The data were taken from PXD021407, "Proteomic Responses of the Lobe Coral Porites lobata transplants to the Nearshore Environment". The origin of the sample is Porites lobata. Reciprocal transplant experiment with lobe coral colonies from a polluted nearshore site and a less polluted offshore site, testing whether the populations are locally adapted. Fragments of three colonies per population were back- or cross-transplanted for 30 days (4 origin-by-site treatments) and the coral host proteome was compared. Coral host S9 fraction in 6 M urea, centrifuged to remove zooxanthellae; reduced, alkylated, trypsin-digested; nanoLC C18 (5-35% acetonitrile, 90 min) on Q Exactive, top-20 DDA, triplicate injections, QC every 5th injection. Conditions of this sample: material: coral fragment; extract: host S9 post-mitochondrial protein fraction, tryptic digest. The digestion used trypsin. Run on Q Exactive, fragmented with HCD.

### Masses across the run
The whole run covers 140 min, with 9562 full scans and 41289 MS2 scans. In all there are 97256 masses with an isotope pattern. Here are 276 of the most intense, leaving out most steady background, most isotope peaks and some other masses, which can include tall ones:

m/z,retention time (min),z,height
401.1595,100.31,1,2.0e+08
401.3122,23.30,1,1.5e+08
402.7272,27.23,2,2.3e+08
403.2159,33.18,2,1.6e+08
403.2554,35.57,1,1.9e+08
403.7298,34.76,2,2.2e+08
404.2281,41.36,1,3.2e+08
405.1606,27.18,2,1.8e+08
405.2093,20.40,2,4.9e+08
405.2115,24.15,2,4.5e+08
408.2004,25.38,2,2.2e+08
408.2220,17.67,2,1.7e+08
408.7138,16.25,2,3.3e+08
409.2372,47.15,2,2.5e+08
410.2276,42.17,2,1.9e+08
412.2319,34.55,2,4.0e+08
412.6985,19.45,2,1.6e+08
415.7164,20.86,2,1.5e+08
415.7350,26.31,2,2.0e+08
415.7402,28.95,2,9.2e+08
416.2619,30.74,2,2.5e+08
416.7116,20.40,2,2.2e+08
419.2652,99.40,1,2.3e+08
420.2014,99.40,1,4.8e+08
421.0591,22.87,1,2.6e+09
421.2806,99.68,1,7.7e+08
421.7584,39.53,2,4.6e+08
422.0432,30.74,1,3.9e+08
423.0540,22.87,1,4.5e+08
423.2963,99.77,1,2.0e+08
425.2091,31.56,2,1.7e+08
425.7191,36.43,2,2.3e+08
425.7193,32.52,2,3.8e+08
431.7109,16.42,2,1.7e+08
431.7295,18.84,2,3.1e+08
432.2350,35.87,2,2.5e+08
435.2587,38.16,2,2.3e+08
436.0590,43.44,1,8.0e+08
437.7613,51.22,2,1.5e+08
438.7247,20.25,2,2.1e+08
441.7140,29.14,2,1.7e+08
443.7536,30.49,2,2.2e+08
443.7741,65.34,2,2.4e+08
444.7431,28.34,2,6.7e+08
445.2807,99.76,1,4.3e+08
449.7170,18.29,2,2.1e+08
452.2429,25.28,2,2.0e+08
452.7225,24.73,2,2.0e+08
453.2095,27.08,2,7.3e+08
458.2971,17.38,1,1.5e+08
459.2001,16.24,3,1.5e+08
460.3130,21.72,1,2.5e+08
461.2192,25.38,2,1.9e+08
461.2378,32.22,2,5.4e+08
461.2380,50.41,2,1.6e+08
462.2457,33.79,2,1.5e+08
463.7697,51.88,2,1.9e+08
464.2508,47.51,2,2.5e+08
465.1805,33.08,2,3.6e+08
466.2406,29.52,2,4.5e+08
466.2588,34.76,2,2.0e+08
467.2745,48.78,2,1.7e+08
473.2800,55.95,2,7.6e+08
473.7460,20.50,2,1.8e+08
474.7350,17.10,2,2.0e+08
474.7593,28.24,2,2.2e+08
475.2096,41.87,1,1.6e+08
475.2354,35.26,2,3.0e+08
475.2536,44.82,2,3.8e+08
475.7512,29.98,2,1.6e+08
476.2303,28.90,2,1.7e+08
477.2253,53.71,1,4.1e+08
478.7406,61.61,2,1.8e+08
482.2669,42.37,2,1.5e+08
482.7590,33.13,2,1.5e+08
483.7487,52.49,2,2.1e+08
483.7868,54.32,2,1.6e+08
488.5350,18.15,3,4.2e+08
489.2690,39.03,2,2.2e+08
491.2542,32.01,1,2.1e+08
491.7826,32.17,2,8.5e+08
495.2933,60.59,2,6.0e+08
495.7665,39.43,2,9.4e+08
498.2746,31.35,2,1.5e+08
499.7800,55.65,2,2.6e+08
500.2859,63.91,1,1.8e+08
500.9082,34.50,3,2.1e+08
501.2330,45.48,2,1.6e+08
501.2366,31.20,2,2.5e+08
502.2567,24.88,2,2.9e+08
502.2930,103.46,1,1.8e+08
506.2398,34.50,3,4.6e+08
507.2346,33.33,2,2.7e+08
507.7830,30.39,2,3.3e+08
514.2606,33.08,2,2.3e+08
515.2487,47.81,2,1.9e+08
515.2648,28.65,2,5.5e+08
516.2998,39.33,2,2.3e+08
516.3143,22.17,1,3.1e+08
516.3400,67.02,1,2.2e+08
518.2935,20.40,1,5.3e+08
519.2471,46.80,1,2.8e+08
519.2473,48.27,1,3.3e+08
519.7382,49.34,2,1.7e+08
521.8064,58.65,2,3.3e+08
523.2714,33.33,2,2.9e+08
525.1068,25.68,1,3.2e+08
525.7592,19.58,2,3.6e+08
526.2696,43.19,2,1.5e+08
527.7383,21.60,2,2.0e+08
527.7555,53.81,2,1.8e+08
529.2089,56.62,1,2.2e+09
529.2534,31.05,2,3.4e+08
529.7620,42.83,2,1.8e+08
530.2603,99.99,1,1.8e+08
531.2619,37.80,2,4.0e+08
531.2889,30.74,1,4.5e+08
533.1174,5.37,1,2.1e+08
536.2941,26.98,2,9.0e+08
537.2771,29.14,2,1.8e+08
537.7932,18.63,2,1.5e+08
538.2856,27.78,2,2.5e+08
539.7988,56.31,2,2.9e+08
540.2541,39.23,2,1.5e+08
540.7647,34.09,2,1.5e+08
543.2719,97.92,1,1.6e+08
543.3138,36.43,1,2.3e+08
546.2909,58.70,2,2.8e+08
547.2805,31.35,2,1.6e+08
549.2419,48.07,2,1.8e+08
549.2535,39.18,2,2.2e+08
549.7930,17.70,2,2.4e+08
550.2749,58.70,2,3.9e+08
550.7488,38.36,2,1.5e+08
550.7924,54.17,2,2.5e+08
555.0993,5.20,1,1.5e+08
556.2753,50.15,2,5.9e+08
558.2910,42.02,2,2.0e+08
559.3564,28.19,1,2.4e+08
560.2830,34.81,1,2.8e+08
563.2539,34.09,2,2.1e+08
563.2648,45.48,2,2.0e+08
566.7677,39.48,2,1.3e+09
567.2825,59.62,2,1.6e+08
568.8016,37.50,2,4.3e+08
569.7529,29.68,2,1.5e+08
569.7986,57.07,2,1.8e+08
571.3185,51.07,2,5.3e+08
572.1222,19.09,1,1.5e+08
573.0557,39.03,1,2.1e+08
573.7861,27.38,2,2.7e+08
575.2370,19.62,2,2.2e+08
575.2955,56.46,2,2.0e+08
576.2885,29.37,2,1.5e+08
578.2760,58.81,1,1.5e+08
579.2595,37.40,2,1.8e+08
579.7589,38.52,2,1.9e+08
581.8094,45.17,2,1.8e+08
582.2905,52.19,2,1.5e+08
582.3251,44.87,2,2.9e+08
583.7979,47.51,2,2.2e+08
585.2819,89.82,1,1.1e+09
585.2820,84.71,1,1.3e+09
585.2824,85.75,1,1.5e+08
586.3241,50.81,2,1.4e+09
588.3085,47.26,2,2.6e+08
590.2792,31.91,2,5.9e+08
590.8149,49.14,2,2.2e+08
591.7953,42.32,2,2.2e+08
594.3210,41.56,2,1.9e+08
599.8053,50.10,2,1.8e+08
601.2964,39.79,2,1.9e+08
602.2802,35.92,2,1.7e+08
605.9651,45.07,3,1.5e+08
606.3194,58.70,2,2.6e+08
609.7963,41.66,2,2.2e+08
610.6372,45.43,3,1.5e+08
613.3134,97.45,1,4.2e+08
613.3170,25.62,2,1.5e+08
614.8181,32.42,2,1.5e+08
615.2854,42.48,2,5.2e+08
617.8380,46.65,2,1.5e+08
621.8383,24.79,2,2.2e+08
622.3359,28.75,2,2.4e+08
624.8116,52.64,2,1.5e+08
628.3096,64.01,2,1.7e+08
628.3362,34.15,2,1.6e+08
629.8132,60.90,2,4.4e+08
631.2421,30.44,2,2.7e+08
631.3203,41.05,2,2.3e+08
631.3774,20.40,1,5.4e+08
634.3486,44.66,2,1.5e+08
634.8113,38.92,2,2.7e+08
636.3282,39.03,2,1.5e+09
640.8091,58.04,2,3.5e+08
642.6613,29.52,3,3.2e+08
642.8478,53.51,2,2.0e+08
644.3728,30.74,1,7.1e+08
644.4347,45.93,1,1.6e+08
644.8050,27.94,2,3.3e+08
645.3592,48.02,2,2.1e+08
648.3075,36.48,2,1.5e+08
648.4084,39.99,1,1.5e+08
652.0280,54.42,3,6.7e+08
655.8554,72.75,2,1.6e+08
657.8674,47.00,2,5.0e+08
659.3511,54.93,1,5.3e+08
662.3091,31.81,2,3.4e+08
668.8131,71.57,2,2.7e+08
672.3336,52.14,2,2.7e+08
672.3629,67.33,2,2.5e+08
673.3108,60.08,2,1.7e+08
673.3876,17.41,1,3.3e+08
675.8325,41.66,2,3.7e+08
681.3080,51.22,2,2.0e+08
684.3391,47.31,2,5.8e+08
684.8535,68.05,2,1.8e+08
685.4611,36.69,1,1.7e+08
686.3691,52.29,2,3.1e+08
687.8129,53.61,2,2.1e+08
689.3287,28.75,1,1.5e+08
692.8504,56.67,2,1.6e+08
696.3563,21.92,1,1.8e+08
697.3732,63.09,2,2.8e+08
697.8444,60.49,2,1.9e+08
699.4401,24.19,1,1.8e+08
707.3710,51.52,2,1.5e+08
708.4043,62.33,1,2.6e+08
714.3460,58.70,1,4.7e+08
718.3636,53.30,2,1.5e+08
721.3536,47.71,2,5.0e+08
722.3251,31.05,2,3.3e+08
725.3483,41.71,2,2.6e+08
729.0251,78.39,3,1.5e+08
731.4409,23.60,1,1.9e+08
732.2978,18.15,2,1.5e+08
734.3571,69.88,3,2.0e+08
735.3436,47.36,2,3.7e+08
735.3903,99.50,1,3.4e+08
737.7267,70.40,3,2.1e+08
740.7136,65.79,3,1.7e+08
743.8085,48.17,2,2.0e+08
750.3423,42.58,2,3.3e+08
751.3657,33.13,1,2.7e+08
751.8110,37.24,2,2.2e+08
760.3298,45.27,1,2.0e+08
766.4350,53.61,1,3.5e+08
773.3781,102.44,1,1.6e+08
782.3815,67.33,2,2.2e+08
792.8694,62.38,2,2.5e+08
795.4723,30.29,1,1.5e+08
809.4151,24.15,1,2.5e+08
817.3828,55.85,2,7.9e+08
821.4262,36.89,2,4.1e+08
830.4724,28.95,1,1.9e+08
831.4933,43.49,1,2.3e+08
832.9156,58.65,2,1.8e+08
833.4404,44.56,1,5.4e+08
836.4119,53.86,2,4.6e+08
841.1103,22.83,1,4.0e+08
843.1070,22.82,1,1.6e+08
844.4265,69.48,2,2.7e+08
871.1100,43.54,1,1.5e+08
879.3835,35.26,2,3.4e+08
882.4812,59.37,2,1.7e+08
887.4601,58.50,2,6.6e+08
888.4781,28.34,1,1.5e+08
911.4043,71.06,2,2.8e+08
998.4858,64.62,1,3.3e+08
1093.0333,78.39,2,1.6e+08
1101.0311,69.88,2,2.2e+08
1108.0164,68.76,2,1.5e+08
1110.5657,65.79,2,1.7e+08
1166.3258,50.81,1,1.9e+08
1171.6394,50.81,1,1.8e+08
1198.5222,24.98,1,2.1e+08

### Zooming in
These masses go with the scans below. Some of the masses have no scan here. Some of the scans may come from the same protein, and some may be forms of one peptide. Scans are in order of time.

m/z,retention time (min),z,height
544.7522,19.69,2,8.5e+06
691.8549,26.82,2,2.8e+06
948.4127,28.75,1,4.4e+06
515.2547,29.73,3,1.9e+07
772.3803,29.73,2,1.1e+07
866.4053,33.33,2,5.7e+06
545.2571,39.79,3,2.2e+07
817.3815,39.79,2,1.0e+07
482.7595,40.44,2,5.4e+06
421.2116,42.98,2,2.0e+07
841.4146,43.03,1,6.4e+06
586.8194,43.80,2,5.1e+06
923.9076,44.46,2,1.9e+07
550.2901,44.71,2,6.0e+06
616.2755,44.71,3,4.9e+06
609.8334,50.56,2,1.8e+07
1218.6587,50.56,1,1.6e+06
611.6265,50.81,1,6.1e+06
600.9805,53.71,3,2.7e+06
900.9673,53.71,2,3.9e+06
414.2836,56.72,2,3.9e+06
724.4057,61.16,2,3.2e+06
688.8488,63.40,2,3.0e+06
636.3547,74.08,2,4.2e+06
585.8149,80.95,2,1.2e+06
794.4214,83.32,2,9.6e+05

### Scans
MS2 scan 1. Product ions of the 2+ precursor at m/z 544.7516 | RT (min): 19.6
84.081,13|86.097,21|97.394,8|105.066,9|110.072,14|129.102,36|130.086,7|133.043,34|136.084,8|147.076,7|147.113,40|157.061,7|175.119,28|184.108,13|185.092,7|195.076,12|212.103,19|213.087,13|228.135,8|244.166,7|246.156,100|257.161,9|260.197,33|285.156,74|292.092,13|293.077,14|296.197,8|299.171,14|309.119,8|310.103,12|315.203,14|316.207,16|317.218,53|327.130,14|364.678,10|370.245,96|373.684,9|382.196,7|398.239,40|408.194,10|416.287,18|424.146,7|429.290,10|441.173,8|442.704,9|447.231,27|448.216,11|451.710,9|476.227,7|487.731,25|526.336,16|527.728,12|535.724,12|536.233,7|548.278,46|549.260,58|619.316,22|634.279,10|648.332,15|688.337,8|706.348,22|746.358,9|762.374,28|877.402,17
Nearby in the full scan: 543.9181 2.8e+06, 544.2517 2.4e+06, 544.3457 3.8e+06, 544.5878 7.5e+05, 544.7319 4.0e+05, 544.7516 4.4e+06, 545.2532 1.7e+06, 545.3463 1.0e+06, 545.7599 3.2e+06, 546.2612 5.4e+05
Suggested sequence: NPDNVTSDAR [99%]
Fragment ions:
y1+: 175.119
y2+: 246.156
y4+: 448.216
y5+: 549.260
y6+: 648.332
y7+: 762.374
y8+: 877.402
y9++: 487.731
b2+: 212.103
b3+: 327.130
b4+: 441.173
b2-NH3+: 195.076
b3-H2O+: 309.119
b3-NH3+: 310.103
b4-NH3+: 424.146
a2+: 184.108
precursor-NH3++: 536.233

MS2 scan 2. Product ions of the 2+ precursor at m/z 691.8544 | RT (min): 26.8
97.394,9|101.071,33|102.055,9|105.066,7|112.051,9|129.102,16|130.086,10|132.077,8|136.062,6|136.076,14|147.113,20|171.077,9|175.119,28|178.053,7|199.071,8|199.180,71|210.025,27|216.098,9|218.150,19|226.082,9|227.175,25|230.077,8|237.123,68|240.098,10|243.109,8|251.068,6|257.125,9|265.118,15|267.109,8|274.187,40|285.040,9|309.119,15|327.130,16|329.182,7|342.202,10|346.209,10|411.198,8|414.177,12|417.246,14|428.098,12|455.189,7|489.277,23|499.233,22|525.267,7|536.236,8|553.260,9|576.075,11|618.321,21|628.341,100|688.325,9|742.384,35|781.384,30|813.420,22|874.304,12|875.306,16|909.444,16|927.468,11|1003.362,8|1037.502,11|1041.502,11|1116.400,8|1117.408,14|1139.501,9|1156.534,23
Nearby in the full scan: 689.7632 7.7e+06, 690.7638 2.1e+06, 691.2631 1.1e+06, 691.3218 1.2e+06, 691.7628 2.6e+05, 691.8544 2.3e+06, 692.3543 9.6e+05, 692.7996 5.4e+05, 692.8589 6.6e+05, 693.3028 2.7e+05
Suggested sequence: LLDNNANPNAQAK [99%]
Fragment ions:
y1+: 147.113
y2+: 218.150
y3+: 346.209
y4+: 417.246
y6+: 628.341
y7+: 742.384
y8+: 813.420
y9+: 927.468
y10+: 1041.502
y11+: 1156.534
b2+: 227.175
b3+: 342.202
b10+: 1037.502
y1-H2O+: 129.102
y1-NH3+: 130.086
y3-NH3+: 329.182
y11-NH3+: 1139.501
b5-NH3+: 553.260
a2+: 199.180
internal PNAQ: 411.198
internal NNAN: 414.177
Q immonium: 101.071

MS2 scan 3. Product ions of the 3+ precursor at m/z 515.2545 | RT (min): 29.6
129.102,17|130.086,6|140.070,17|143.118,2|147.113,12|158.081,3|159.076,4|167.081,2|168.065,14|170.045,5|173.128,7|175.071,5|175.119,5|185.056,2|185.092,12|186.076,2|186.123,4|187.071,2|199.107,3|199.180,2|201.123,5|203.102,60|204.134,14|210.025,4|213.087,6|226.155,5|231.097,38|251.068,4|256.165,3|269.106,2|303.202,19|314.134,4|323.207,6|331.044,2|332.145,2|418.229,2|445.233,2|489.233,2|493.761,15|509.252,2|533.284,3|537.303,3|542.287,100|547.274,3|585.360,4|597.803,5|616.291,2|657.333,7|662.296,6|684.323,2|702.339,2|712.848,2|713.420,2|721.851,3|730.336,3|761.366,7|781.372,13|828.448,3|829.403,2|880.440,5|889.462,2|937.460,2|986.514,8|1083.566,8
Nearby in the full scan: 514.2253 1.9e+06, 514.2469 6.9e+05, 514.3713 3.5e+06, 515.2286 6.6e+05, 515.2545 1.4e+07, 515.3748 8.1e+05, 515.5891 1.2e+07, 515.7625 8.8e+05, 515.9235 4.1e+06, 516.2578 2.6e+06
Suggested sequence: TETEPPKVDEDVGK [99%]
Fragment ions:
y1+: 147.113
y2+: 204.134
y3+: 303.202
y4+: 418.229
y5+: 547.274
y6+: 662.296
y7+: 761.366
y8+: 889.462
y8++: 445.233
y9+: 986.514
y9++: 493.761
y10+: 1083.566
y10++: 542.287
y12++: 657.333
y13++: 721.851
b2+: 231.097
b3+: 332.145
y1-H2O+: 129.102
y1-NH3+: 130.086
y2-H2O+: 186.123
y10-H2O++: 533.284
y11-H2O++: 597.803
y13-H2O++: 712.848
b2-H2O+: 213.087
b3-H2O+: 314.134
a2+: 203.102
precursor-H2O+++: 509.252
internal PK: 226.155
internal PPK: 323.207
internal PPKVD: 537.303
internal PKVDED: 684.323

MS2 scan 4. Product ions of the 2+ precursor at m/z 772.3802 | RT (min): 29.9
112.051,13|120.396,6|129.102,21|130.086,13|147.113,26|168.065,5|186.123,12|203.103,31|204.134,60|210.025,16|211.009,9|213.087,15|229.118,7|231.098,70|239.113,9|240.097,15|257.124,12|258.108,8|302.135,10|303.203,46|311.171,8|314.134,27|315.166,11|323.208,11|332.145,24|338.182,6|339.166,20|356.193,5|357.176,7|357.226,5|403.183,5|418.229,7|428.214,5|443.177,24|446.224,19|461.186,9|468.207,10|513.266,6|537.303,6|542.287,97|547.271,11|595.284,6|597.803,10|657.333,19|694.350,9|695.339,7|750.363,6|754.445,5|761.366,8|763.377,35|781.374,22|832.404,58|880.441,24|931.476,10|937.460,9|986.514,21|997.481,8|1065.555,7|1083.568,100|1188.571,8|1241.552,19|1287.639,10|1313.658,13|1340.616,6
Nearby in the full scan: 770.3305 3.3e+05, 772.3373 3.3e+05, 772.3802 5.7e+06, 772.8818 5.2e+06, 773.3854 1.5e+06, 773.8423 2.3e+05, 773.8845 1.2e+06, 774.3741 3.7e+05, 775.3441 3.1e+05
The same neutral mass as scan 3, at another charge and at about the same time. Shared peaks include scan 3's y3+, y4+, y5+, y7+, y9+, y10+, y10++ and y12++.
Suggested sequence: TETEPPKVDEDVGK [99%]
Fragment ions:
y1+: 147.113
y2+: 204.134
y3+: 303.203
y4+: 418.229
y5+: 547.271
y7+: 761.366
y9+: 986.514
y10+: 1083.568
y10++: 542.287
y12+: 1313.658
y12++: 657.333
b2+: 231.098
b3+: 332.145
b4+: 461.186
b9+: 997.481
b11+: 1241.552
b12+: 1340.616
y1-H2O+: 129.102
y1-NH3+: 130.086
y2-H2O+: 186.123
y10-H2O+: 1065.555
y11-H2O++: 597.803
b2-H2O+: 213.087
b3-H2O+: 314.134
b4-H2O+: 443.177
a2+: 203.103
precursor-H2O++: 763.377
internal PPK: 323.208
internal PPKVD: 537.303

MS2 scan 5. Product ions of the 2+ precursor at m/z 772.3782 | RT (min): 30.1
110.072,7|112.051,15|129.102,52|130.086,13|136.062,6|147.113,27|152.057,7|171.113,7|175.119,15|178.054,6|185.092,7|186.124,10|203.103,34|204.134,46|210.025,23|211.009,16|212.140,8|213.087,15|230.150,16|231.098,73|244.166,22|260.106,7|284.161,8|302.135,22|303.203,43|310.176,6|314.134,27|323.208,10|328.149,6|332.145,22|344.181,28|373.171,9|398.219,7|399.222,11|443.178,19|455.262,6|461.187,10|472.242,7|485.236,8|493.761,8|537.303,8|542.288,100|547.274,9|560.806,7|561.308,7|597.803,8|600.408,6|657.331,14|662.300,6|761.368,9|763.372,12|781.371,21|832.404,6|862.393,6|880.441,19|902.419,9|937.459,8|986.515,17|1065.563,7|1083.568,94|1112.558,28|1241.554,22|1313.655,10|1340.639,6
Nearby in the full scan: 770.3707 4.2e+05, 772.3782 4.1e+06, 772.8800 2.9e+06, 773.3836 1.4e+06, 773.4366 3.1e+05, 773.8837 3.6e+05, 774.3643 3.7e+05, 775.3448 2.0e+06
Same neutral mass as scan 3, in a different charge state and at about the same time. Recurring here: that scan's y5+, y6+, y7+, y9+, y9++, y10+, y10++ and y12++.
Suggested sequence: TETEPPKVDEDVGK [99%]
Fragment ions:
y1+: 147.113
y2+: 204.134
y3+: 303.203
y5+: 547.274
y6+: 662.300
y7+: 761.368
y9+: 986.515
y9++: 493.761
y10+: 1083.568
y10++: 542.288
y12+: 1313.655
y12++: 657.331
b2+: 231.098
b3+: 332.145
b4+: 461.187
b11+: 1241.554
y1-H2O+: 129.102
y1-NH3+: 130.086
y2-H2O+: 186.124
y10-H2O+: 1065.563
y11-H2O++: 597.803
b2-H2O+: 213.087
b3-H2O+: 314.134
b4-H2O+: 443.178
a2+: 203.103
precursor-H2O++: 763.372
internal PPK: 323.208
internal TEP: 328.149
internal KVDE: 472.242
internal PPKVD: 537.303

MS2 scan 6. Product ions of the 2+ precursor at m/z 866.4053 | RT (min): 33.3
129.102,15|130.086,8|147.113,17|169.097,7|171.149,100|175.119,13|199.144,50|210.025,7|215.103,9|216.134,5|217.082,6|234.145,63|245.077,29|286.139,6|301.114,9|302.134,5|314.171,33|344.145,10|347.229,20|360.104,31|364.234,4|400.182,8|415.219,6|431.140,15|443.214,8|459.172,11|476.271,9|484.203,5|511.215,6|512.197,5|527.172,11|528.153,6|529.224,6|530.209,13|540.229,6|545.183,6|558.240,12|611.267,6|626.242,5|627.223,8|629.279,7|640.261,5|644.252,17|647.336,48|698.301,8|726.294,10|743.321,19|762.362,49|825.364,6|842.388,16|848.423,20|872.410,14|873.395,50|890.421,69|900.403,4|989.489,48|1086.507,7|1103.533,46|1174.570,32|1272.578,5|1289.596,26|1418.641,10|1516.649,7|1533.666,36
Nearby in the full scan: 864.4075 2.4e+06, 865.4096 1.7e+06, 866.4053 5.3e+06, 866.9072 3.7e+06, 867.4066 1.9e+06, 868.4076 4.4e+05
Suggested sequence: VVDEDANVQDGNEISK [99%]
Fragment ions:
y1+: 147.113
y2+: 234.145
y3+: 347.229
y4+: 476.271
y6+: 647.336
y7+: 762.362
y8+: 890.421
y9+: 989.489
y10+: 1103.533
y11+: 1174.570
y12+: 1289.596
y13+: 1418.641
y14+: 1533.666
b2+: 199.144
b3+: 314.171
b4+: 443.214
b5+: 558.240
b6+: 629.279
b7+: 743.321
b8+: 842.388
y1-H2O+: 129.102
y1-NH3+: 130.086
y2-H2O+: 216.134
y8-H2O+: 872.410
y8-NH3+: 873.395
y10-NH3+: 1086.507
y12-NH3+: 1272.578
y14-NH3+: 1516.649
b5-H2O+: 540.229
b6-H2O+: 611.267
b7-NH3+: 726.294
b8-NH3+: 825.364
a2+: 171.149
a4+: 415.219
internal VD: 215.103
internal DE-CO: 217.082
internal DE: 245.077
internal DAN: 301.114
internal VDE: 344.145
internal DED: 360.104
internal DANV: 400.182
internal DEDA: 431.140
internal VDED: 459.172

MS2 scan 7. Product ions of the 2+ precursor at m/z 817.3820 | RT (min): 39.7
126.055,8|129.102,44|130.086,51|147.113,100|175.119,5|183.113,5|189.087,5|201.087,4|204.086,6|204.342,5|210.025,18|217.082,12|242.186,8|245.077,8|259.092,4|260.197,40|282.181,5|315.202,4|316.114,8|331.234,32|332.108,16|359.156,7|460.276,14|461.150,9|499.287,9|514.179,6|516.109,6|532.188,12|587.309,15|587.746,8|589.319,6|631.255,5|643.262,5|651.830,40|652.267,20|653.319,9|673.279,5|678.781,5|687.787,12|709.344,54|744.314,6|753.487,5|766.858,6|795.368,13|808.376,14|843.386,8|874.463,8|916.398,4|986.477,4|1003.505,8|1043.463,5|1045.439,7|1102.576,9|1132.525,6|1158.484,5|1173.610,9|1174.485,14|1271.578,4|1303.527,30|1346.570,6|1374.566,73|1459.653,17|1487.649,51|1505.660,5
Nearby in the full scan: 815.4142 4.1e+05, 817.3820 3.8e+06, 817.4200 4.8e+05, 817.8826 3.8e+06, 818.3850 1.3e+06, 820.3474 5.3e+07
Suggested sequence: TDDEAVEREEEAIK [99%]
Fragment ions:
y1+: 147.113
y2+: 260.197
y3+: 331.234
y4+: 460.276
y5+: 589.319
y7+: 874.463
y8+: 1003.505
y9+: 1102.576
y10+: 1173.610
y10++: 587.309
y11++: 651.830
y12++: 709.344
y13++: 766.858
b2+: 217.082
b3+: 332.108
b4+: 461.150
b5+: 532.188
b6+: 631.255
b8+: 916.398
b9+: 1045.439
b10+: 1174.485
b10++: 587.746
b11+: 1303.527
b11++: 652.267
b12+: 1374.566
b12++: 687.787
b13+: 1487.649
y1-H2O+: 129.102
y1-NH3+: 130.086
y2-H2O+: 242.186
y8-NH3+: 986.477
b5-H2O+: 514.179
b11-H2O++: 643.262
b12-H2O++: 678.781
a2+: 189.087
a12+: 1346.570
a13+: 1459.653
precursor-H2O++: 808.376
internal EA: 201.087
internal DE: 245.077
internal EE: 259.092
internal DEA: 316.114

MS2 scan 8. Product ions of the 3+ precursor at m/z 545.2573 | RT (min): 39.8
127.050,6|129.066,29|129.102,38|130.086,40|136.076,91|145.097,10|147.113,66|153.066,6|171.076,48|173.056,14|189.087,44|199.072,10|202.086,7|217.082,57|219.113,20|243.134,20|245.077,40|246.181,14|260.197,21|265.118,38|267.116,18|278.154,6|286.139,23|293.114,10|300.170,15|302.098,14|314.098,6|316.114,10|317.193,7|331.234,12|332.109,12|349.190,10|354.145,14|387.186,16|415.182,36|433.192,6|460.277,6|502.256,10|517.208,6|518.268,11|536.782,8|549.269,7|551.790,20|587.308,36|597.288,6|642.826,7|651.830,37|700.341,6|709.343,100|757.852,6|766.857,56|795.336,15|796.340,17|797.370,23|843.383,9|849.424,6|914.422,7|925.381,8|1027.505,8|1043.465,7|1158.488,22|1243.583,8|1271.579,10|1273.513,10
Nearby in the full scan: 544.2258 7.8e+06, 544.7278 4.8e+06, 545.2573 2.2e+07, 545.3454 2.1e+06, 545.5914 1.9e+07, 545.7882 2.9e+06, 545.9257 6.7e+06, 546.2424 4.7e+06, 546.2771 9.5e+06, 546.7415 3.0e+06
Same neutral mass as scan 7, in a different charge state and at about the same time. Recurring here: scan 7's y1+, y2+, y3+, y4+, y10++, y11++, y12++ and y13++.
Suggested sequence: TDDEAVEREEEAIK [99%]
Fragment ions:
y1+: 147.113
y2+: 260.197
y3+: 331.234
y4+: 460.277
y8++: 502.256
y9++: 551.790
y10++: 587.308
y11++: 651.830
y12++: 709.343
y13++: 766.857
b2+: 217.082
b3+: 332.109
y1-H2O+: 129.102
y1-NH3+: 130.086
y11-H2O++: 642.826
y13-H2O++: 757.852
b2-H2O+: 199.072
b3-H2O+: 314.098
a2+: 189.087
internal DE: 245.077
internal DEA: 316.114
internal DEAV: 415.182

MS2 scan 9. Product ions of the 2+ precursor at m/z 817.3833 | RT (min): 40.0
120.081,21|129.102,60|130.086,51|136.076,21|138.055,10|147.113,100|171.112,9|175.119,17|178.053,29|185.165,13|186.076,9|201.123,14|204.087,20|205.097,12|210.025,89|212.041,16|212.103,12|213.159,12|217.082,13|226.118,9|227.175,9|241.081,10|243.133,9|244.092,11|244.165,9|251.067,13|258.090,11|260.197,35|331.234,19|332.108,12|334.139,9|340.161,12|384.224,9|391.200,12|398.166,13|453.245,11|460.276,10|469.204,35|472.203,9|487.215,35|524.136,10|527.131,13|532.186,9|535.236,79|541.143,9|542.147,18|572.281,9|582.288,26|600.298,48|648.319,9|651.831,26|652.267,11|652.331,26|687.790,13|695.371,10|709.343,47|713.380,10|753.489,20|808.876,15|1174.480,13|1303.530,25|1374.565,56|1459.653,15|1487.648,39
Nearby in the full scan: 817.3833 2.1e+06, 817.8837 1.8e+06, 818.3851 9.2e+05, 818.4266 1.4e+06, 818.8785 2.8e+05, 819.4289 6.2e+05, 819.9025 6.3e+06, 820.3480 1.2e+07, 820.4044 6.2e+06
Same neutral mass as scan 8, in a different charge state and at about the same time. The peaks in common include scan 8's b2+, b3+, y1+, y2+, y3+, y4+, y11++ and y12++.
Suggested sequence: TDDEAVEREEEAIK [99%]
Fragment ions:
y1+: 147.113
y2+: 260.197
y3+: 331.234
y4+: 460.276
y11++: 651.831
y12++: 709.343
b2+: 217.082
b3+: 332.108
b5+: 532.186
b10+: 1174.480
b11+: 1303.530
b11++: 652.267
b12+: 1374.565
b12++: 687.790
b13+: 1487.648
y1-H2O+: 129.102
y1-NH3+: 130.086
a13+: 1459.653
y11++ M+1: 652.331

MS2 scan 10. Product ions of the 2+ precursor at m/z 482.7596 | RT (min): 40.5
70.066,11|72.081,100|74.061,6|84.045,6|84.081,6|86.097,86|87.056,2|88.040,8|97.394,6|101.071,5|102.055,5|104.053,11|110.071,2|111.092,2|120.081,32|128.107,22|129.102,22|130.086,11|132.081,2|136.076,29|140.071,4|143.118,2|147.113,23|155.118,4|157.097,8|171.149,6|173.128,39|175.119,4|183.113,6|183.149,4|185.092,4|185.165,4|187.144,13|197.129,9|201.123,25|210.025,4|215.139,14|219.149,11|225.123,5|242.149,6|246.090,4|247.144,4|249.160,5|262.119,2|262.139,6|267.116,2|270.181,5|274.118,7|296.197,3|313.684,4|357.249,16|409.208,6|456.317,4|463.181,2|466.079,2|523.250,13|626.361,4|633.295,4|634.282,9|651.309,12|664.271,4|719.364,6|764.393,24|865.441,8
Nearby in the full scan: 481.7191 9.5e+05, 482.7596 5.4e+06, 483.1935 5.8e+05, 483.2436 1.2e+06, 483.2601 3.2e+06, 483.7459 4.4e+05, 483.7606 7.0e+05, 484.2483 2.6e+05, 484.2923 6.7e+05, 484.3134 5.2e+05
Suggested sequence: VTIQNFDK [99%]
Fragment ions:
y1+: 147.113
y2+: 262.139
y3+: 409.208
y4+: 523.250
y5+: 651.309
y6+: 764.393
y7+: 865.441
b2+: 201.123
y1-H2O+: 129.102
y1-NH3+: 130.086
y5-H2O+: 633.295
y5-NH3+: 634.282
b2-H2O+: 183.113
b3-H2O+: 296.197
a2+: 173.128
internal TI-CO: 187.144
internal TI-H2O: 197.129
internal TI: 215.139
internal IQ: 242.149
internal NF: 262.119
V immonium: 72.081
T immonium: 74.061
Q-NH3 immonium: 84.045
K-NH3 immonium: 84.081
L/I immonium: 86.097
N immonium: 87.056
D immonium: 88.040
Q immonium: 101.071
F immonium: 120.081

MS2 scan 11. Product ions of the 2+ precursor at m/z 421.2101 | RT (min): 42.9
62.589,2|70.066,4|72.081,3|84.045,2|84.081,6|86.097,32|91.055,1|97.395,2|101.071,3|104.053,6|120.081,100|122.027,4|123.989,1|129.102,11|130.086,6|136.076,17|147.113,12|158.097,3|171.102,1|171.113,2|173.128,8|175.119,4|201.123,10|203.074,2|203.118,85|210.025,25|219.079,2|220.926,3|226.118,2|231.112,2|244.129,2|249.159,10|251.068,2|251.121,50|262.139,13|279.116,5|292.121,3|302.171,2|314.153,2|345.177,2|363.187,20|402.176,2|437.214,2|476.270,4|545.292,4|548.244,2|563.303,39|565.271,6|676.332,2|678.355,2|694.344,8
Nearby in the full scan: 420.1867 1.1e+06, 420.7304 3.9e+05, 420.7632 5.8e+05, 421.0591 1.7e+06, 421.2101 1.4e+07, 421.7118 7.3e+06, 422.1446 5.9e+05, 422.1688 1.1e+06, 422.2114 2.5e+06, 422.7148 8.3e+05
Suggested sequence: FMSLTDK [99%]
Fragment ions:
y1+: 147.113
y2+: 262.139
y3+: 363.187
y4+: 476.270
y5+: 563.303
y6+: 694.344
b2+: 279.116
y1-H2O+: 129.102
y1-NH3+: 130.086
y2-H2O+: 244.129
y3-H2O+: 345.177
y5-H2O+: 545.292
y6-H2O+: 676.332
a2+: 251.121
internal SL-CO: 173.128
internal SL: 201.123
internal MS: 219.079
internal SLT: 302.171
K-NH3 immonium: 84.081
L/I immonium: 86.097
M immonium: 104.053
F immonium: 120.081

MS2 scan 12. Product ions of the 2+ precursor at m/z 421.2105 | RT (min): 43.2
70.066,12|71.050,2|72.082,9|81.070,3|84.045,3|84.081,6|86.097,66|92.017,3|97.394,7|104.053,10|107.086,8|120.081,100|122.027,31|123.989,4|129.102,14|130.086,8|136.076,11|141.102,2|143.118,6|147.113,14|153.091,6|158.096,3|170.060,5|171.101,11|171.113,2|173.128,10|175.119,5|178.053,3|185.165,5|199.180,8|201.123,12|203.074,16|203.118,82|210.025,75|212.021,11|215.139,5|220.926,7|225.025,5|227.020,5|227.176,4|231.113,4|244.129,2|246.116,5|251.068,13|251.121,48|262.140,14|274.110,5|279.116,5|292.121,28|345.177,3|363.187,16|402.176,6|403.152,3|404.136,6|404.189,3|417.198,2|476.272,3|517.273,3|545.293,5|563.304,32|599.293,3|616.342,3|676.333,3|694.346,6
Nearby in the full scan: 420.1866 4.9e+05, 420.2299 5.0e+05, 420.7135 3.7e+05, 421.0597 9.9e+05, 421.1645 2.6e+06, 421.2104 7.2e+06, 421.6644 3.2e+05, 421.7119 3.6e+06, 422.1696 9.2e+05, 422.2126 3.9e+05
Same precursor as scan 11 and at about the same time. The peaks in common include that scan's b2+, y1+, y2+, y3+, y4+, y5+ and y6+.
Suggested sequence: FMSLTDK [99%]
Fragment ions:
y1+: 147.113
y2+: 262.140
y3+: 363.187
y4+: 476.272
y5+: 563.304
y6+: 694.346
b2+: 279.116
y1-H2O+: 129.102
y1-NH3+: 130.086
y2-H2O+: 244.129
y3-H2O+: 345.177
y5-H2O+: 545.293
y6-H2O+: 676.333
a2+: 251.121
internal SL-CO: 173.128
internal SL: 201.123
internal LT: 215.139
internal SLTD: 417.198
K-NH3 immonium: 84.081
L/I immonium: 86.097
M immonium: 104.053
F immonium: 120.081

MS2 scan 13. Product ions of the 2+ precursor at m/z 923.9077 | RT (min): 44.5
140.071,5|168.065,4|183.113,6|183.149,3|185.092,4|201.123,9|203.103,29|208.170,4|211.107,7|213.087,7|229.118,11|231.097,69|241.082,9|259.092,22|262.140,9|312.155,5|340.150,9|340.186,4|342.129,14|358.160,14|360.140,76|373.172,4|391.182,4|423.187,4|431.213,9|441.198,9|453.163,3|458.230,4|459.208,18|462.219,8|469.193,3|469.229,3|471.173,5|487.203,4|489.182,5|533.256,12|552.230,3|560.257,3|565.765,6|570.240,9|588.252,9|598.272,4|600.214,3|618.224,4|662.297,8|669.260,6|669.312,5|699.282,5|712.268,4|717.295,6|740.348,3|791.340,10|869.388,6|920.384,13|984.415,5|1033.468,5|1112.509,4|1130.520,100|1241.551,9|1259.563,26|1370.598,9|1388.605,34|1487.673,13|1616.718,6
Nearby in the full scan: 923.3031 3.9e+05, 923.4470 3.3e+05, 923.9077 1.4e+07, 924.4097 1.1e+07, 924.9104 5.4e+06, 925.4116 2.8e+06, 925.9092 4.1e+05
Suggested sequence: TEEVEEPIEEEAAEDK [99%]
Fragment ions:
y2+: 262.140
y3+: 391.182
y4+: 462.219
y5+: 533.256
y6+: 662.297
y7+: 791.340
y8+: 920.384
y9+: 1033.468
y10+: 1130.520
y10++: 565.765
y11+: 1259.563
y12+: 1388.605
y13+: 1487.673
y14+: 1616.718
b2+: 231.097
b3+: 360.140
b4+: 459.208
b5+: 588.252
b6+: 717.295
y3-H2O+: 373.172
y10-H2O+: 1112.509
y11-H2O+: 1241.551
y12-H2O+: 1370.598
b2-H2O+: 213.087
b3-H2O+: 342.129
b4-H2O+: 441.198
b5-H2O+: 570.240
b6-H2O+: 699.282
a2+: 203.103
a4+: 431.213
a5+: 560.257
internal EV-CO: 201.123
internal EV-H2O: 211.107
internal EV: 229.118
internal EE-H2O: 241.082
internal EE: 259.092
internal EEV-H2O: 340.150
internal EPI: 340.186
internal EEV: 358.160
internal EEPI: 469.229
internal EEVE: 487.203
internal PIEEE: 598.272
internal PIEEEA: 669.312

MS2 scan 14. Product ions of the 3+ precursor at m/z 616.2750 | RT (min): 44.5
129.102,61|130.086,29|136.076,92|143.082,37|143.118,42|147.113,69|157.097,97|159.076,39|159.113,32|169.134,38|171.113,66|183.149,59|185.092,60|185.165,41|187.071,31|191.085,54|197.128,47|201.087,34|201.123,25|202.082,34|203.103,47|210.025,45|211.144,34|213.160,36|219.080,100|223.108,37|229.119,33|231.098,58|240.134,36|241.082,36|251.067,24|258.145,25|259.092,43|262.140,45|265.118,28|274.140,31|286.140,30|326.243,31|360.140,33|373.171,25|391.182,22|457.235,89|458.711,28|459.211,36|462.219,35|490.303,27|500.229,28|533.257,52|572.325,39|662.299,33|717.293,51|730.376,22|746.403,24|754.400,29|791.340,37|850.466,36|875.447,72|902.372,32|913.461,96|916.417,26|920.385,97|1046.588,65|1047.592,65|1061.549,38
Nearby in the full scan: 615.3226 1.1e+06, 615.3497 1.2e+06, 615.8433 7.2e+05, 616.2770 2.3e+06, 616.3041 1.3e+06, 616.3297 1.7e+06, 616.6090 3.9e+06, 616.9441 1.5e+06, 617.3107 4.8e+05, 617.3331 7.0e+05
Same neutral mass as scan 13, at another charge and at about the same time. Recurring here: scan 13's b6+, y2+, y3+, y4+, y5+, y6+, y7+ and y8+.
Suggested sequence: TEEVEEPIEEEAAEDK [99%]
Fragment ions:
y1+: 147.113
y2+: 262.140
y3+: 391.182
y4+: 462.219
y5+: 533.257
y6+: 662.299
y7+: 791.340
y8+: 920.385
b2+: 231.098
b3+: 360.140
b4+: 459.211
b6+: 717.293
y1-H2O+: 129.102
y1-NH3+: 130.086
y3-H2O+: 373.171
y8-H2O+: 902.372
a2+: 203.103

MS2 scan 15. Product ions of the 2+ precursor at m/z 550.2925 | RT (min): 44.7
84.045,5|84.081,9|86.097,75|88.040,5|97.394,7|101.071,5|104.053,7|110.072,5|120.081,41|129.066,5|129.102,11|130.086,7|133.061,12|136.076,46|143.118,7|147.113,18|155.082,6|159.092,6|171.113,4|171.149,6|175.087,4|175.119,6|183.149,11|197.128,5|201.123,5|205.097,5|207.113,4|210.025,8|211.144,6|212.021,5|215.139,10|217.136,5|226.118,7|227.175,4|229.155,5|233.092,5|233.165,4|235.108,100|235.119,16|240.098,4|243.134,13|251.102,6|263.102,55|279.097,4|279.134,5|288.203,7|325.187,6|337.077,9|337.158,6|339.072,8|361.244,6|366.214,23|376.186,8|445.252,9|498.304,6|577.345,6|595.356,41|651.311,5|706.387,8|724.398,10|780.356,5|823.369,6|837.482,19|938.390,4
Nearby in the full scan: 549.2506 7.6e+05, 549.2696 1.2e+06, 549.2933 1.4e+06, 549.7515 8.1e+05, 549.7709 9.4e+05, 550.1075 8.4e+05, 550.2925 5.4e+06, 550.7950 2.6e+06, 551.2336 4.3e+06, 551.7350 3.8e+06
Suggested sequence: DFLEPHTIK [99%]
Fragment ions:
y1+: 147.113
y3+: 361.244
y4+: 498.304
y5+: 595.356
y6+: 724.398
y7+: 837.482
b2+: 263.102
b3+: 376.186
y1-H2O+: 129.102
y1-NH3+: 130.086
y5-H2O+: 577.345
y6-H2O+: 706.387
a1+: 88.040
a2+: 235.108
internal TI-H2O: 197.128
internal TI: 215.139
internal PH: 235.119
internal LE: 243.134
E-H2O immonium: 84.045
K-NH3 immonium: 84.081
L/I immonium: 86.097
H immonium: 110.072
F immonium: 120.081

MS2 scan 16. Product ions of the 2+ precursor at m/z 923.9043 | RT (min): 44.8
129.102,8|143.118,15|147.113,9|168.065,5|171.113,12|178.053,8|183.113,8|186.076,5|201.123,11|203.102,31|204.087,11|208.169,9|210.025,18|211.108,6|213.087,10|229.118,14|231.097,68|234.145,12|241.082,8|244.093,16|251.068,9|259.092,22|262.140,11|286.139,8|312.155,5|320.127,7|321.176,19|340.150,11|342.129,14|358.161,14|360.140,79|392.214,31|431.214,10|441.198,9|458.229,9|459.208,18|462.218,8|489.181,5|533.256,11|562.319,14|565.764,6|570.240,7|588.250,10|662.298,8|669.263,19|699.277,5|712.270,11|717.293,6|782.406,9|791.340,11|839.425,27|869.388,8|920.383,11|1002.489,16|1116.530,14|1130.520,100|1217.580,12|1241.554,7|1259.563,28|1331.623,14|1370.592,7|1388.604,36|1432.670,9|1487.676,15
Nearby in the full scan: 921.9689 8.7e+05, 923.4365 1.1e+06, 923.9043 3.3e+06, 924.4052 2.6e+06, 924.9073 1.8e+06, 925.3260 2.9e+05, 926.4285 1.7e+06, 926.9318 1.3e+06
Same precursor as scan 13 and at about the same time. Shared peaks include scan 13's y6+, y7+, y8+, y10+, y10++, y11+, y12+ and y13+.
Suggested sequence: TEEVEEPIEEEAAEDK [99%]
Fragment ions:
y1+: 147.113
y2+: 262.140
y4+: 462.218
y5+: 533.256
y6+: 662.298
y7+: 791.340
y8+: 920.383
y10+: 1130.520
y10++: 565.764
y11+: 1259.563
y12+: 1388.604
y13+: 1487.676
b2+: 231.097
b3+: 360.140
b4+: 459.208
b5+: 588.250
b6+: 717.293
y1-H2O+: 129.102
y11-H2O+: 1241.554
y12-H2O+: 1370.592
b2-H2O+: 213.087
b3-H2O+: 342.129
b4-H2O+: 441.198
b5-H2O+: 570.240
b6-H2O+: 699.277
a2+: 203.102
a4+: 431.214
internal EV-CO: 201.123
internal EV-H2O: 211.108
internal EV: 229.118
internal EE-H2O: 241.082
internal EE: 259.092
internal EEV-H2O: 340.150
internal EEV: 358.161

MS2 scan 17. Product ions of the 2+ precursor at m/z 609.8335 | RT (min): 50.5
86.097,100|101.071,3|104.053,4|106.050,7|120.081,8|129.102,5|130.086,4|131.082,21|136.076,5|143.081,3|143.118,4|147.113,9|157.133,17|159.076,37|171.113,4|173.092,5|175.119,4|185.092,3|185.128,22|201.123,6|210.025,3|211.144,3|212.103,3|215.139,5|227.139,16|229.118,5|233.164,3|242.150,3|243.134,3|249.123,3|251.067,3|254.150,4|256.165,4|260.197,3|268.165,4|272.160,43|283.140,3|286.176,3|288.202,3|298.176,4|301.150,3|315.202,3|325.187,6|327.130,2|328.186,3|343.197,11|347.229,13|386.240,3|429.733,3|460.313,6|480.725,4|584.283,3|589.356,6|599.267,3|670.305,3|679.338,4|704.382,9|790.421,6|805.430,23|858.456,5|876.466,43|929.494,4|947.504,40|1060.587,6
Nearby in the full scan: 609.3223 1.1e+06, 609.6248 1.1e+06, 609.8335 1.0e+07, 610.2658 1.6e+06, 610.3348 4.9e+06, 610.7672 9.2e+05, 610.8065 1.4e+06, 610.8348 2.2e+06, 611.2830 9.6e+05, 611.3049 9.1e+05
Suggested sequence: SALAATDELSIK [99%]
Fragment ions:
y1+: 147.113
y2+: 260.197
y3+: 347.229
y4+: 460.313
y5+: 589.356
y6+: 704.382
y7+: 805.430
y8+: 876.466
y9+: 947.504
y10+: 1060.587
b2+: 159.076
b3+: 272.160
b4+: 343.197
y1-H2O+: 129.102
y1-NH3+: 130.086
y8-H2O+: 858.456
y8-H2O++: 429.733
y9-H2O+: 929.494
b3-H2O+: 254.150
b4-H2O+: 325.187
a2+: 131.082
a4+: 315.202
internal AA: 143.081
internal AL-CO: 157.133
internal AT: 173.092
internal AL: 185.128
internal LS: 201.123
internal EL-CO: 215.139
internal EL: 243.134
internal ALA: 256.165
L/I immonium: 86.097

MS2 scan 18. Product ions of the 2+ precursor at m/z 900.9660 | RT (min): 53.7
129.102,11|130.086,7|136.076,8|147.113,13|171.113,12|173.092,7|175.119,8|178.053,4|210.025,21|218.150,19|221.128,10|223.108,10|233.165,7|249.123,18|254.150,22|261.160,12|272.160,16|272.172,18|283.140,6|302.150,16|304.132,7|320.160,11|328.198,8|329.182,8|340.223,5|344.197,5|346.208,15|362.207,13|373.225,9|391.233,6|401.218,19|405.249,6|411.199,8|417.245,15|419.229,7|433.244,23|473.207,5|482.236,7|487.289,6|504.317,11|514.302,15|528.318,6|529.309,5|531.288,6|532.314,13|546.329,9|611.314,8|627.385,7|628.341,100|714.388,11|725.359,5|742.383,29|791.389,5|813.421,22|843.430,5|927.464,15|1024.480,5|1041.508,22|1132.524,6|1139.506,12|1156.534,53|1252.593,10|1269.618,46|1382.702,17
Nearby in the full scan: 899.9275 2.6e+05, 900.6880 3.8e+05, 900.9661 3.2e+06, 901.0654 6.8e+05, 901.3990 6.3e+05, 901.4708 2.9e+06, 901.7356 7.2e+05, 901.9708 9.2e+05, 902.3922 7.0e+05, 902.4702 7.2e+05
Against scan 2, the neutral mass is about 418.22 Da heavier. Recurring here: that scan's y3+, y4+, y6+, y7+, y8+, y9+, y10+ and y11+.
Suggested sequence: VATFLLDNNANPNAQAK [99%]
Fragment ions:
y1+: 147.113
y2+: 218.150
y3+: 346.208
y4+: 417.245
y5+: 531.288
y6+: 628.341
y7+: 742.383
y8+: 813.421
y9+: 927.464
y10+: 1041.508
y11+: 1156.534
y12+: 1269.618
y13+: 1382.702
b2+: 171.113
b3+: 272.160
b4+: 419.229
b5+: 532.314
y1-H2O+: 129.102
y1-NH3+: 130.086
y3-H2O+: 328.198
y3-NH3+: 329.182
y6-NH3+: 611.314
y7-NH3+: 725.359
y10-NH3+: 1024.480
y11-NH3+: 1139.506
y12-NH3+: 1252.593
b3-H2O+: 254.150
b4-H2O+: 401.218
b5-H2O+: 514.302
b6-H2O+: 627.385
a4+: 391.233
a5+: 504.317
internal AT: 173.092
internal TF-CO: 221.128
internal FL-CO: 233.165
internal TF: 249.123
internal FL: 261.160
internal ANP: 283.140
internal ATF-H2O: 302.150
internal ATF: 320.160
internal TFL-H2O: 344.197
internal TFL: 362.207
internal PNAQ: 411.199
internal ATFL: 433.244
internal PNAQA: 482.236

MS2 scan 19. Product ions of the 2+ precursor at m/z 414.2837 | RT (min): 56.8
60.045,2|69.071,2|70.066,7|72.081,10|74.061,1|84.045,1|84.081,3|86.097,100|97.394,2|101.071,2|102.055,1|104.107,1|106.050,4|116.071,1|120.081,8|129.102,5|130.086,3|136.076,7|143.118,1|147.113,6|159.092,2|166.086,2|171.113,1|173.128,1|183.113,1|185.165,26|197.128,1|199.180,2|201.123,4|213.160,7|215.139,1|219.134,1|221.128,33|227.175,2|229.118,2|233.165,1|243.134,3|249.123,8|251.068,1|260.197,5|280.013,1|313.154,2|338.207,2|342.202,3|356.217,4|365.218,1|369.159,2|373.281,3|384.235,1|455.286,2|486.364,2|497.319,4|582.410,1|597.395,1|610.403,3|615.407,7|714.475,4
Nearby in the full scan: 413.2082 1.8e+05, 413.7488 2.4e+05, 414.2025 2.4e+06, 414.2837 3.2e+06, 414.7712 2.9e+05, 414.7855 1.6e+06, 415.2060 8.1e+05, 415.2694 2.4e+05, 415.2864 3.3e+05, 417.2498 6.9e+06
Suggested sequence: IVEILLK [95%]
Fragment ions:
y1+: 147.113
y2+: 260.197
y3+: 373.281
y4+: 486.364
y5+: 615.407
y6+: 714.475
b2+: 213.160
b3+: 342.202
b4+: 455.286
y1-H2O+: 129.102
y1-NH3+: 130.086
y5-H2O+: 597.395
a2+: 185.165
internal IL-CO: 199.180
internal VE-CO: 201.123
internal EI-CO: 215.139
internal IL: 227.175
internal VE: 229.118
internal EI: 243.134
internal EIL-H2O: 338.207
internal EIL: 356.217
V immonium: 72.081
E-H2O immonium: 84.045
K-NH3 immonium: 84.081
L/I immonium: 86.097
E immonium: 102.055

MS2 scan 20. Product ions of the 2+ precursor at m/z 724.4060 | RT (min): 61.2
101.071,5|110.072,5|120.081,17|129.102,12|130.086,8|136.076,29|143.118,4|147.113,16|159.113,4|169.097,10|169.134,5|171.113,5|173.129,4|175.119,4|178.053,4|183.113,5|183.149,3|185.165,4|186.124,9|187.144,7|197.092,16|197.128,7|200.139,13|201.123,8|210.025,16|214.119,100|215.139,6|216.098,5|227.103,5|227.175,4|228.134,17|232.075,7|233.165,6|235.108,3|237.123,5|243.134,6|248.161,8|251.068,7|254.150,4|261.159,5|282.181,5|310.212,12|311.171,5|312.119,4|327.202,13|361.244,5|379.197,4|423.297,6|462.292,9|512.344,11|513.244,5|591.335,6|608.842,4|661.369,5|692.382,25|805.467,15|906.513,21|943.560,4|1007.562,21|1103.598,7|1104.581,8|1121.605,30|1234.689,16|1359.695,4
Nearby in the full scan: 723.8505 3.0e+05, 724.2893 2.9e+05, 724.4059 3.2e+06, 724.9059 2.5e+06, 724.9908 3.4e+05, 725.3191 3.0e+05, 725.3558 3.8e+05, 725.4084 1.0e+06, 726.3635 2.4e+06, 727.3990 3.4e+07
Suggested sequence: VNLNTTITETLTK [99%]
Fragment ions:
y1+: 147.113
y2+: 248.161
y3+: 361.244
y4+: 462.292
y5+: 591.335
y6+: 692.382
y7+: 805.467
y8+: 906.513
y9+: 1007.562
y10+: 1121.605
y11+: 1234.689
b2+: 214.119
b3+: 327.202
y1-H2O+: 129.102
y1-NH3+: 130.086
y10-H2O+: 1103.598
y10-NH3+: 1104.581
y11-H2O++: 608.842
b2-NH3+: 197.092
a2+: 186.124
internal TI-CO: 187.144
internal TI-H2O: 197.128
internal NL-CO: 200.139
internal TI: 215.139
internal NT: 216.098
internal NL: 228.134

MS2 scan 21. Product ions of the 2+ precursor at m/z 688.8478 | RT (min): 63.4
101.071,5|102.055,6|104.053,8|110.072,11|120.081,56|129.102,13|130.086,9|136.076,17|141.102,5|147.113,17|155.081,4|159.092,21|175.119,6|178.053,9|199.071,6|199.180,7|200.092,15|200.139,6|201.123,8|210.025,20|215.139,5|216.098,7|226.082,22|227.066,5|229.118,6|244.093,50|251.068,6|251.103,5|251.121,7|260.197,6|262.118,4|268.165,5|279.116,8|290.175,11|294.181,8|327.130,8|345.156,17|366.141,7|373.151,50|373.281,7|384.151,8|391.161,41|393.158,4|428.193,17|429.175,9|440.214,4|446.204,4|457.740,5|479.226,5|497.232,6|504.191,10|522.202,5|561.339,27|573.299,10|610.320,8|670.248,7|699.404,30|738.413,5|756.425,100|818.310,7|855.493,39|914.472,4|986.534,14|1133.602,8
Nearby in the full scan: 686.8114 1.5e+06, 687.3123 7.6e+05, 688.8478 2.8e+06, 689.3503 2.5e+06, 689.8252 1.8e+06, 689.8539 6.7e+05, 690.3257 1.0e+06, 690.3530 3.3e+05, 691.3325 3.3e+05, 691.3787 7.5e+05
Suggested sequence: ENFMVGPGGDILK [99%]
Fragment ions:
y1+: 147.113
y2+: 260.197
y3+: 373.281
y7+: 699.404
y8+: 756.425
y9+: 855.493
y10+: 986.534
y11+: 1133.602
b2+: 244.093
b3+: 391.161
b4+: 522.202
y1-H2O+: 129.102
y1-NH3+: 130.086
y8-H2O+: 738.413
b2-H2O+: 226.082
b2-NH3+: 227.066
b3-H2O+: 373.151
b4-H2O+: 504.191
a1+: 102.055
a2+: 216.098
internal GP: 155.081
internal DI-CO: 201.123
internal DI: 229.118
internal FM-CO: 251.121
internal NF: 262.118
internal FM: 279.116
internal PGGD: 327.130
internal NFM: 393.158
internal PGGDI: 440.214
M immonium: 104.053
F immonium: 120.081

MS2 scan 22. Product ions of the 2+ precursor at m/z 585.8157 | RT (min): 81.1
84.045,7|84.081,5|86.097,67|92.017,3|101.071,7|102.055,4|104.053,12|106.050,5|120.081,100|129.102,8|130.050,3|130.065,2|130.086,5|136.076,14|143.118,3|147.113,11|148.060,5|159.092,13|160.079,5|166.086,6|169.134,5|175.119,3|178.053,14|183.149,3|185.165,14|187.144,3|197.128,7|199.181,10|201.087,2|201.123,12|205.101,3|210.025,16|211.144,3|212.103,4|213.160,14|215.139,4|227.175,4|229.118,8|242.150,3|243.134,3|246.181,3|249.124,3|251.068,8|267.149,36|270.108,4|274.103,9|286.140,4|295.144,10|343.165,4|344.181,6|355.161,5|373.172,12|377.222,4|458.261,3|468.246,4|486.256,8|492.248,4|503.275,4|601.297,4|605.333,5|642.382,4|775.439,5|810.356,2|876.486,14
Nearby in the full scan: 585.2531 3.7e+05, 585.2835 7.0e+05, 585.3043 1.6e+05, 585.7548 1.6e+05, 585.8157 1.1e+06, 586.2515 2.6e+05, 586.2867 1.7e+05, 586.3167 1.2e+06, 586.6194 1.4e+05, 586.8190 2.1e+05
Suggested sequence: FFTGILDMVK [99%]
Fragment ions:
y1+: 147.113
y2+: 246.181
y3+: 377.222
y4+: 492.248
y5+: 605.333
y7+: 775.439
y8+: 876.486
b2+: 295.144
y1-H2O+: 129.102
y1-NH3+: 130.086
y9-H2O++: 503.275
a2+: 267.149
internal IL-CO: 199.181
internal LD-CO: 201.123
internal IL: 227.175
internal LD: 229.118
internal FT: 249.124
K-NH3 immonium: 84.081
L/I immonium: 86.097
M immonium: 104.053
F immonium: 120.081

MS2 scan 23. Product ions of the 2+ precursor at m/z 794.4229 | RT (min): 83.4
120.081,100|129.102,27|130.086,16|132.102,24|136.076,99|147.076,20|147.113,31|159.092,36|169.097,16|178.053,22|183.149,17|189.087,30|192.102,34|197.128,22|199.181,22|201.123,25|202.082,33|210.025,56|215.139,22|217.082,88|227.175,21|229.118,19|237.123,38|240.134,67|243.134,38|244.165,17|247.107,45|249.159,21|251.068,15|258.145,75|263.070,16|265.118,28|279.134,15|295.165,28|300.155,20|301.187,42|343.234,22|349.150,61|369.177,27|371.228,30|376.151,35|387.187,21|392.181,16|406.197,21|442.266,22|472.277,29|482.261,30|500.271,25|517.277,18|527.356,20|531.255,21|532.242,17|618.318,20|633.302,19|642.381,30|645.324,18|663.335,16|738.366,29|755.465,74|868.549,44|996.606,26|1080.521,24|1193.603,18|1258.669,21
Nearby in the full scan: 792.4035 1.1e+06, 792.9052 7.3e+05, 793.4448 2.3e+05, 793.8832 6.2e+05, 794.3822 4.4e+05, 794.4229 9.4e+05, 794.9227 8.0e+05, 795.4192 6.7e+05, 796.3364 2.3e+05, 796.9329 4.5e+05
Suggested sequence: SEIDM(+15.99)QILDLLGPK [99%]
Fragment ions:
y1+: 147.113
y2+: 244.165
y3+: 301.187
y5+: 527.356
y6+: 642.381
y7+: 755.465
y8+: 868.549
y9+: 996.606
y11+: 1258.669
b2+: 217.082
y1-H2O+: 129.102
y1-NH3+: 130.086
a2+: 189.087
internal IDM(+15.99): 376.151

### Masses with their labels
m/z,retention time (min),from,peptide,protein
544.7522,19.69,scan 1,NPDNVTSDAR,Ankyrin (A0ABN8PV54)
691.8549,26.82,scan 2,LLDNNANPNAQAK,Ankyrin (A0ABN8PV54)
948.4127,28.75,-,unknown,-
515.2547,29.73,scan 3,TETEPPKVDEDVGK,Histidine kinase/HSP90-like ATPase domain-containing protein (A0ABN8NRC1)
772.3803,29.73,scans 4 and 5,TETEPPKVDEDVGK,Histidine kinase/HSP90-like ATPase domain-containing protein (A0ABN8NRC1)
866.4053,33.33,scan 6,VVDEDANVQDGNEISK,Ankyrin (A0ABN8PV54)
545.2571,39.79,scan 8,TDDEAVEREEEAIK,Histidine kinase/HSP90-like ATPase domain-containing protein (A0ABN8NRC1)
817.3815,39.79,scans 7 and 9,TDDEAVEREEEAIK,Histidine kinase/HSP90-like ATPase domain-containing protein (A0ABN8NRC1)
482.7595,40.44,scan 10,VTIQNFDK,glutamine--tRNA ligase (A0ABN8R9L3)
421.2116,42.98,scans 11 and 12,FMSLTDK,Histidine kinase/HSP90-like ATPase domain-containing protein (A0ABN8NRC1)
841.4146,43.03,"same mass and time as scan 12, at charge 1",FMSLTDK,Histidine kinase/HSP90-like ATPase domain-containing protein (A0ABN8NRC1)
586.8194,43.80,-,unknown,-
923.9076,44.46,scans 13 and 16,TEEVEEPIEEEAAEDK,Histidine kinase/HSP90-like ATPase domain-containing protein (A0ABN8NRC1)
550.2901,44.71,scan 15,DFLEPHTIK,Histidine kinase/HSP90-like ATPase domain-containing protein (A0ABN8NRC1)
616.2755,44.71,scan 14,TEEVEEPIEEEAAEDK,Histidine kinase/HSP90-like ATPase domain-containing protein (A0ABN8NRC1)
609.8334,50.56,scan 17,SALAATDELSIK,Histidine kinase/HSP90-like ATPase domain-containing protein (A0ABN8NRC1)
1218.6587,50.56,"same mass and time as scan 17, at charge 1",SALAATDELSIK,Histidine kinase/HSP90-like ATPase domain-containing protein (A0ABN8NRC1)
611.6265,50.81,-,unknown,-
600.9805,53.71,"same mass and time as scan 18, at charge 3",VATFLLDNNANPNAQAK,Ankyrin (A0ABN8PV54)
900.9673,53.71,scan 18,VATFLLDNNANPNAQAK,Ankyrin (A0ABN8PV54)
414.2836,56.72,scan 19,IVEILLK,Ankyrin (A0ABN8PV54)
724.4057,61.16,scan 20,VNLNTTITETLTK,Ankyrin (A0ABN8PV54)
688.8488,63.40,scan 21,ENFMVGPGGDILK,Ankyrin (A0ABN8PV54)
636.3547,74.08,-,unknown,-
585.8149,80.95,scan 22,FFTGILDMVK,glutamine--tRNA ligase (A0ABN8R9L3)
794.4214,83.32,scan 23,SEIDM(+15.99)QILDLLGPK,glutamine--tRNA ligase (A0ABN8R9L3)

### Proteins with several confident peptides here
- Scans 1, 2, 6, 18, 19, 20 and 21: 7 peptides of Ankyrin (PLOB_00047124, A0ABN8PV54). These scans cover residues 544-550, 577-593, 770-782, 1096-1108, 1244-1253 and 1583-1598 of its 1637 residues.
- Scans 3, 4, 5, 7, 8, 9, 11, 12, 13, 14, 15, 16 and 17: 6 peptides of Histidine kinase/HSP90-like ATPase domain-containing protein (PLOB_00026159, A0ABN8NRC1). These scans cover residues 78-91, 98-111, 171-189, 310-318 and 339-354 of its 896 residues.
- Scans 10, 22 and 23: 3 peptides of glutamine--tRNA ligase (PLOB_00014512, A0ABN8R9L3). These scans cover residues 195-208, 344-353 and 607-614 of its 803 residues.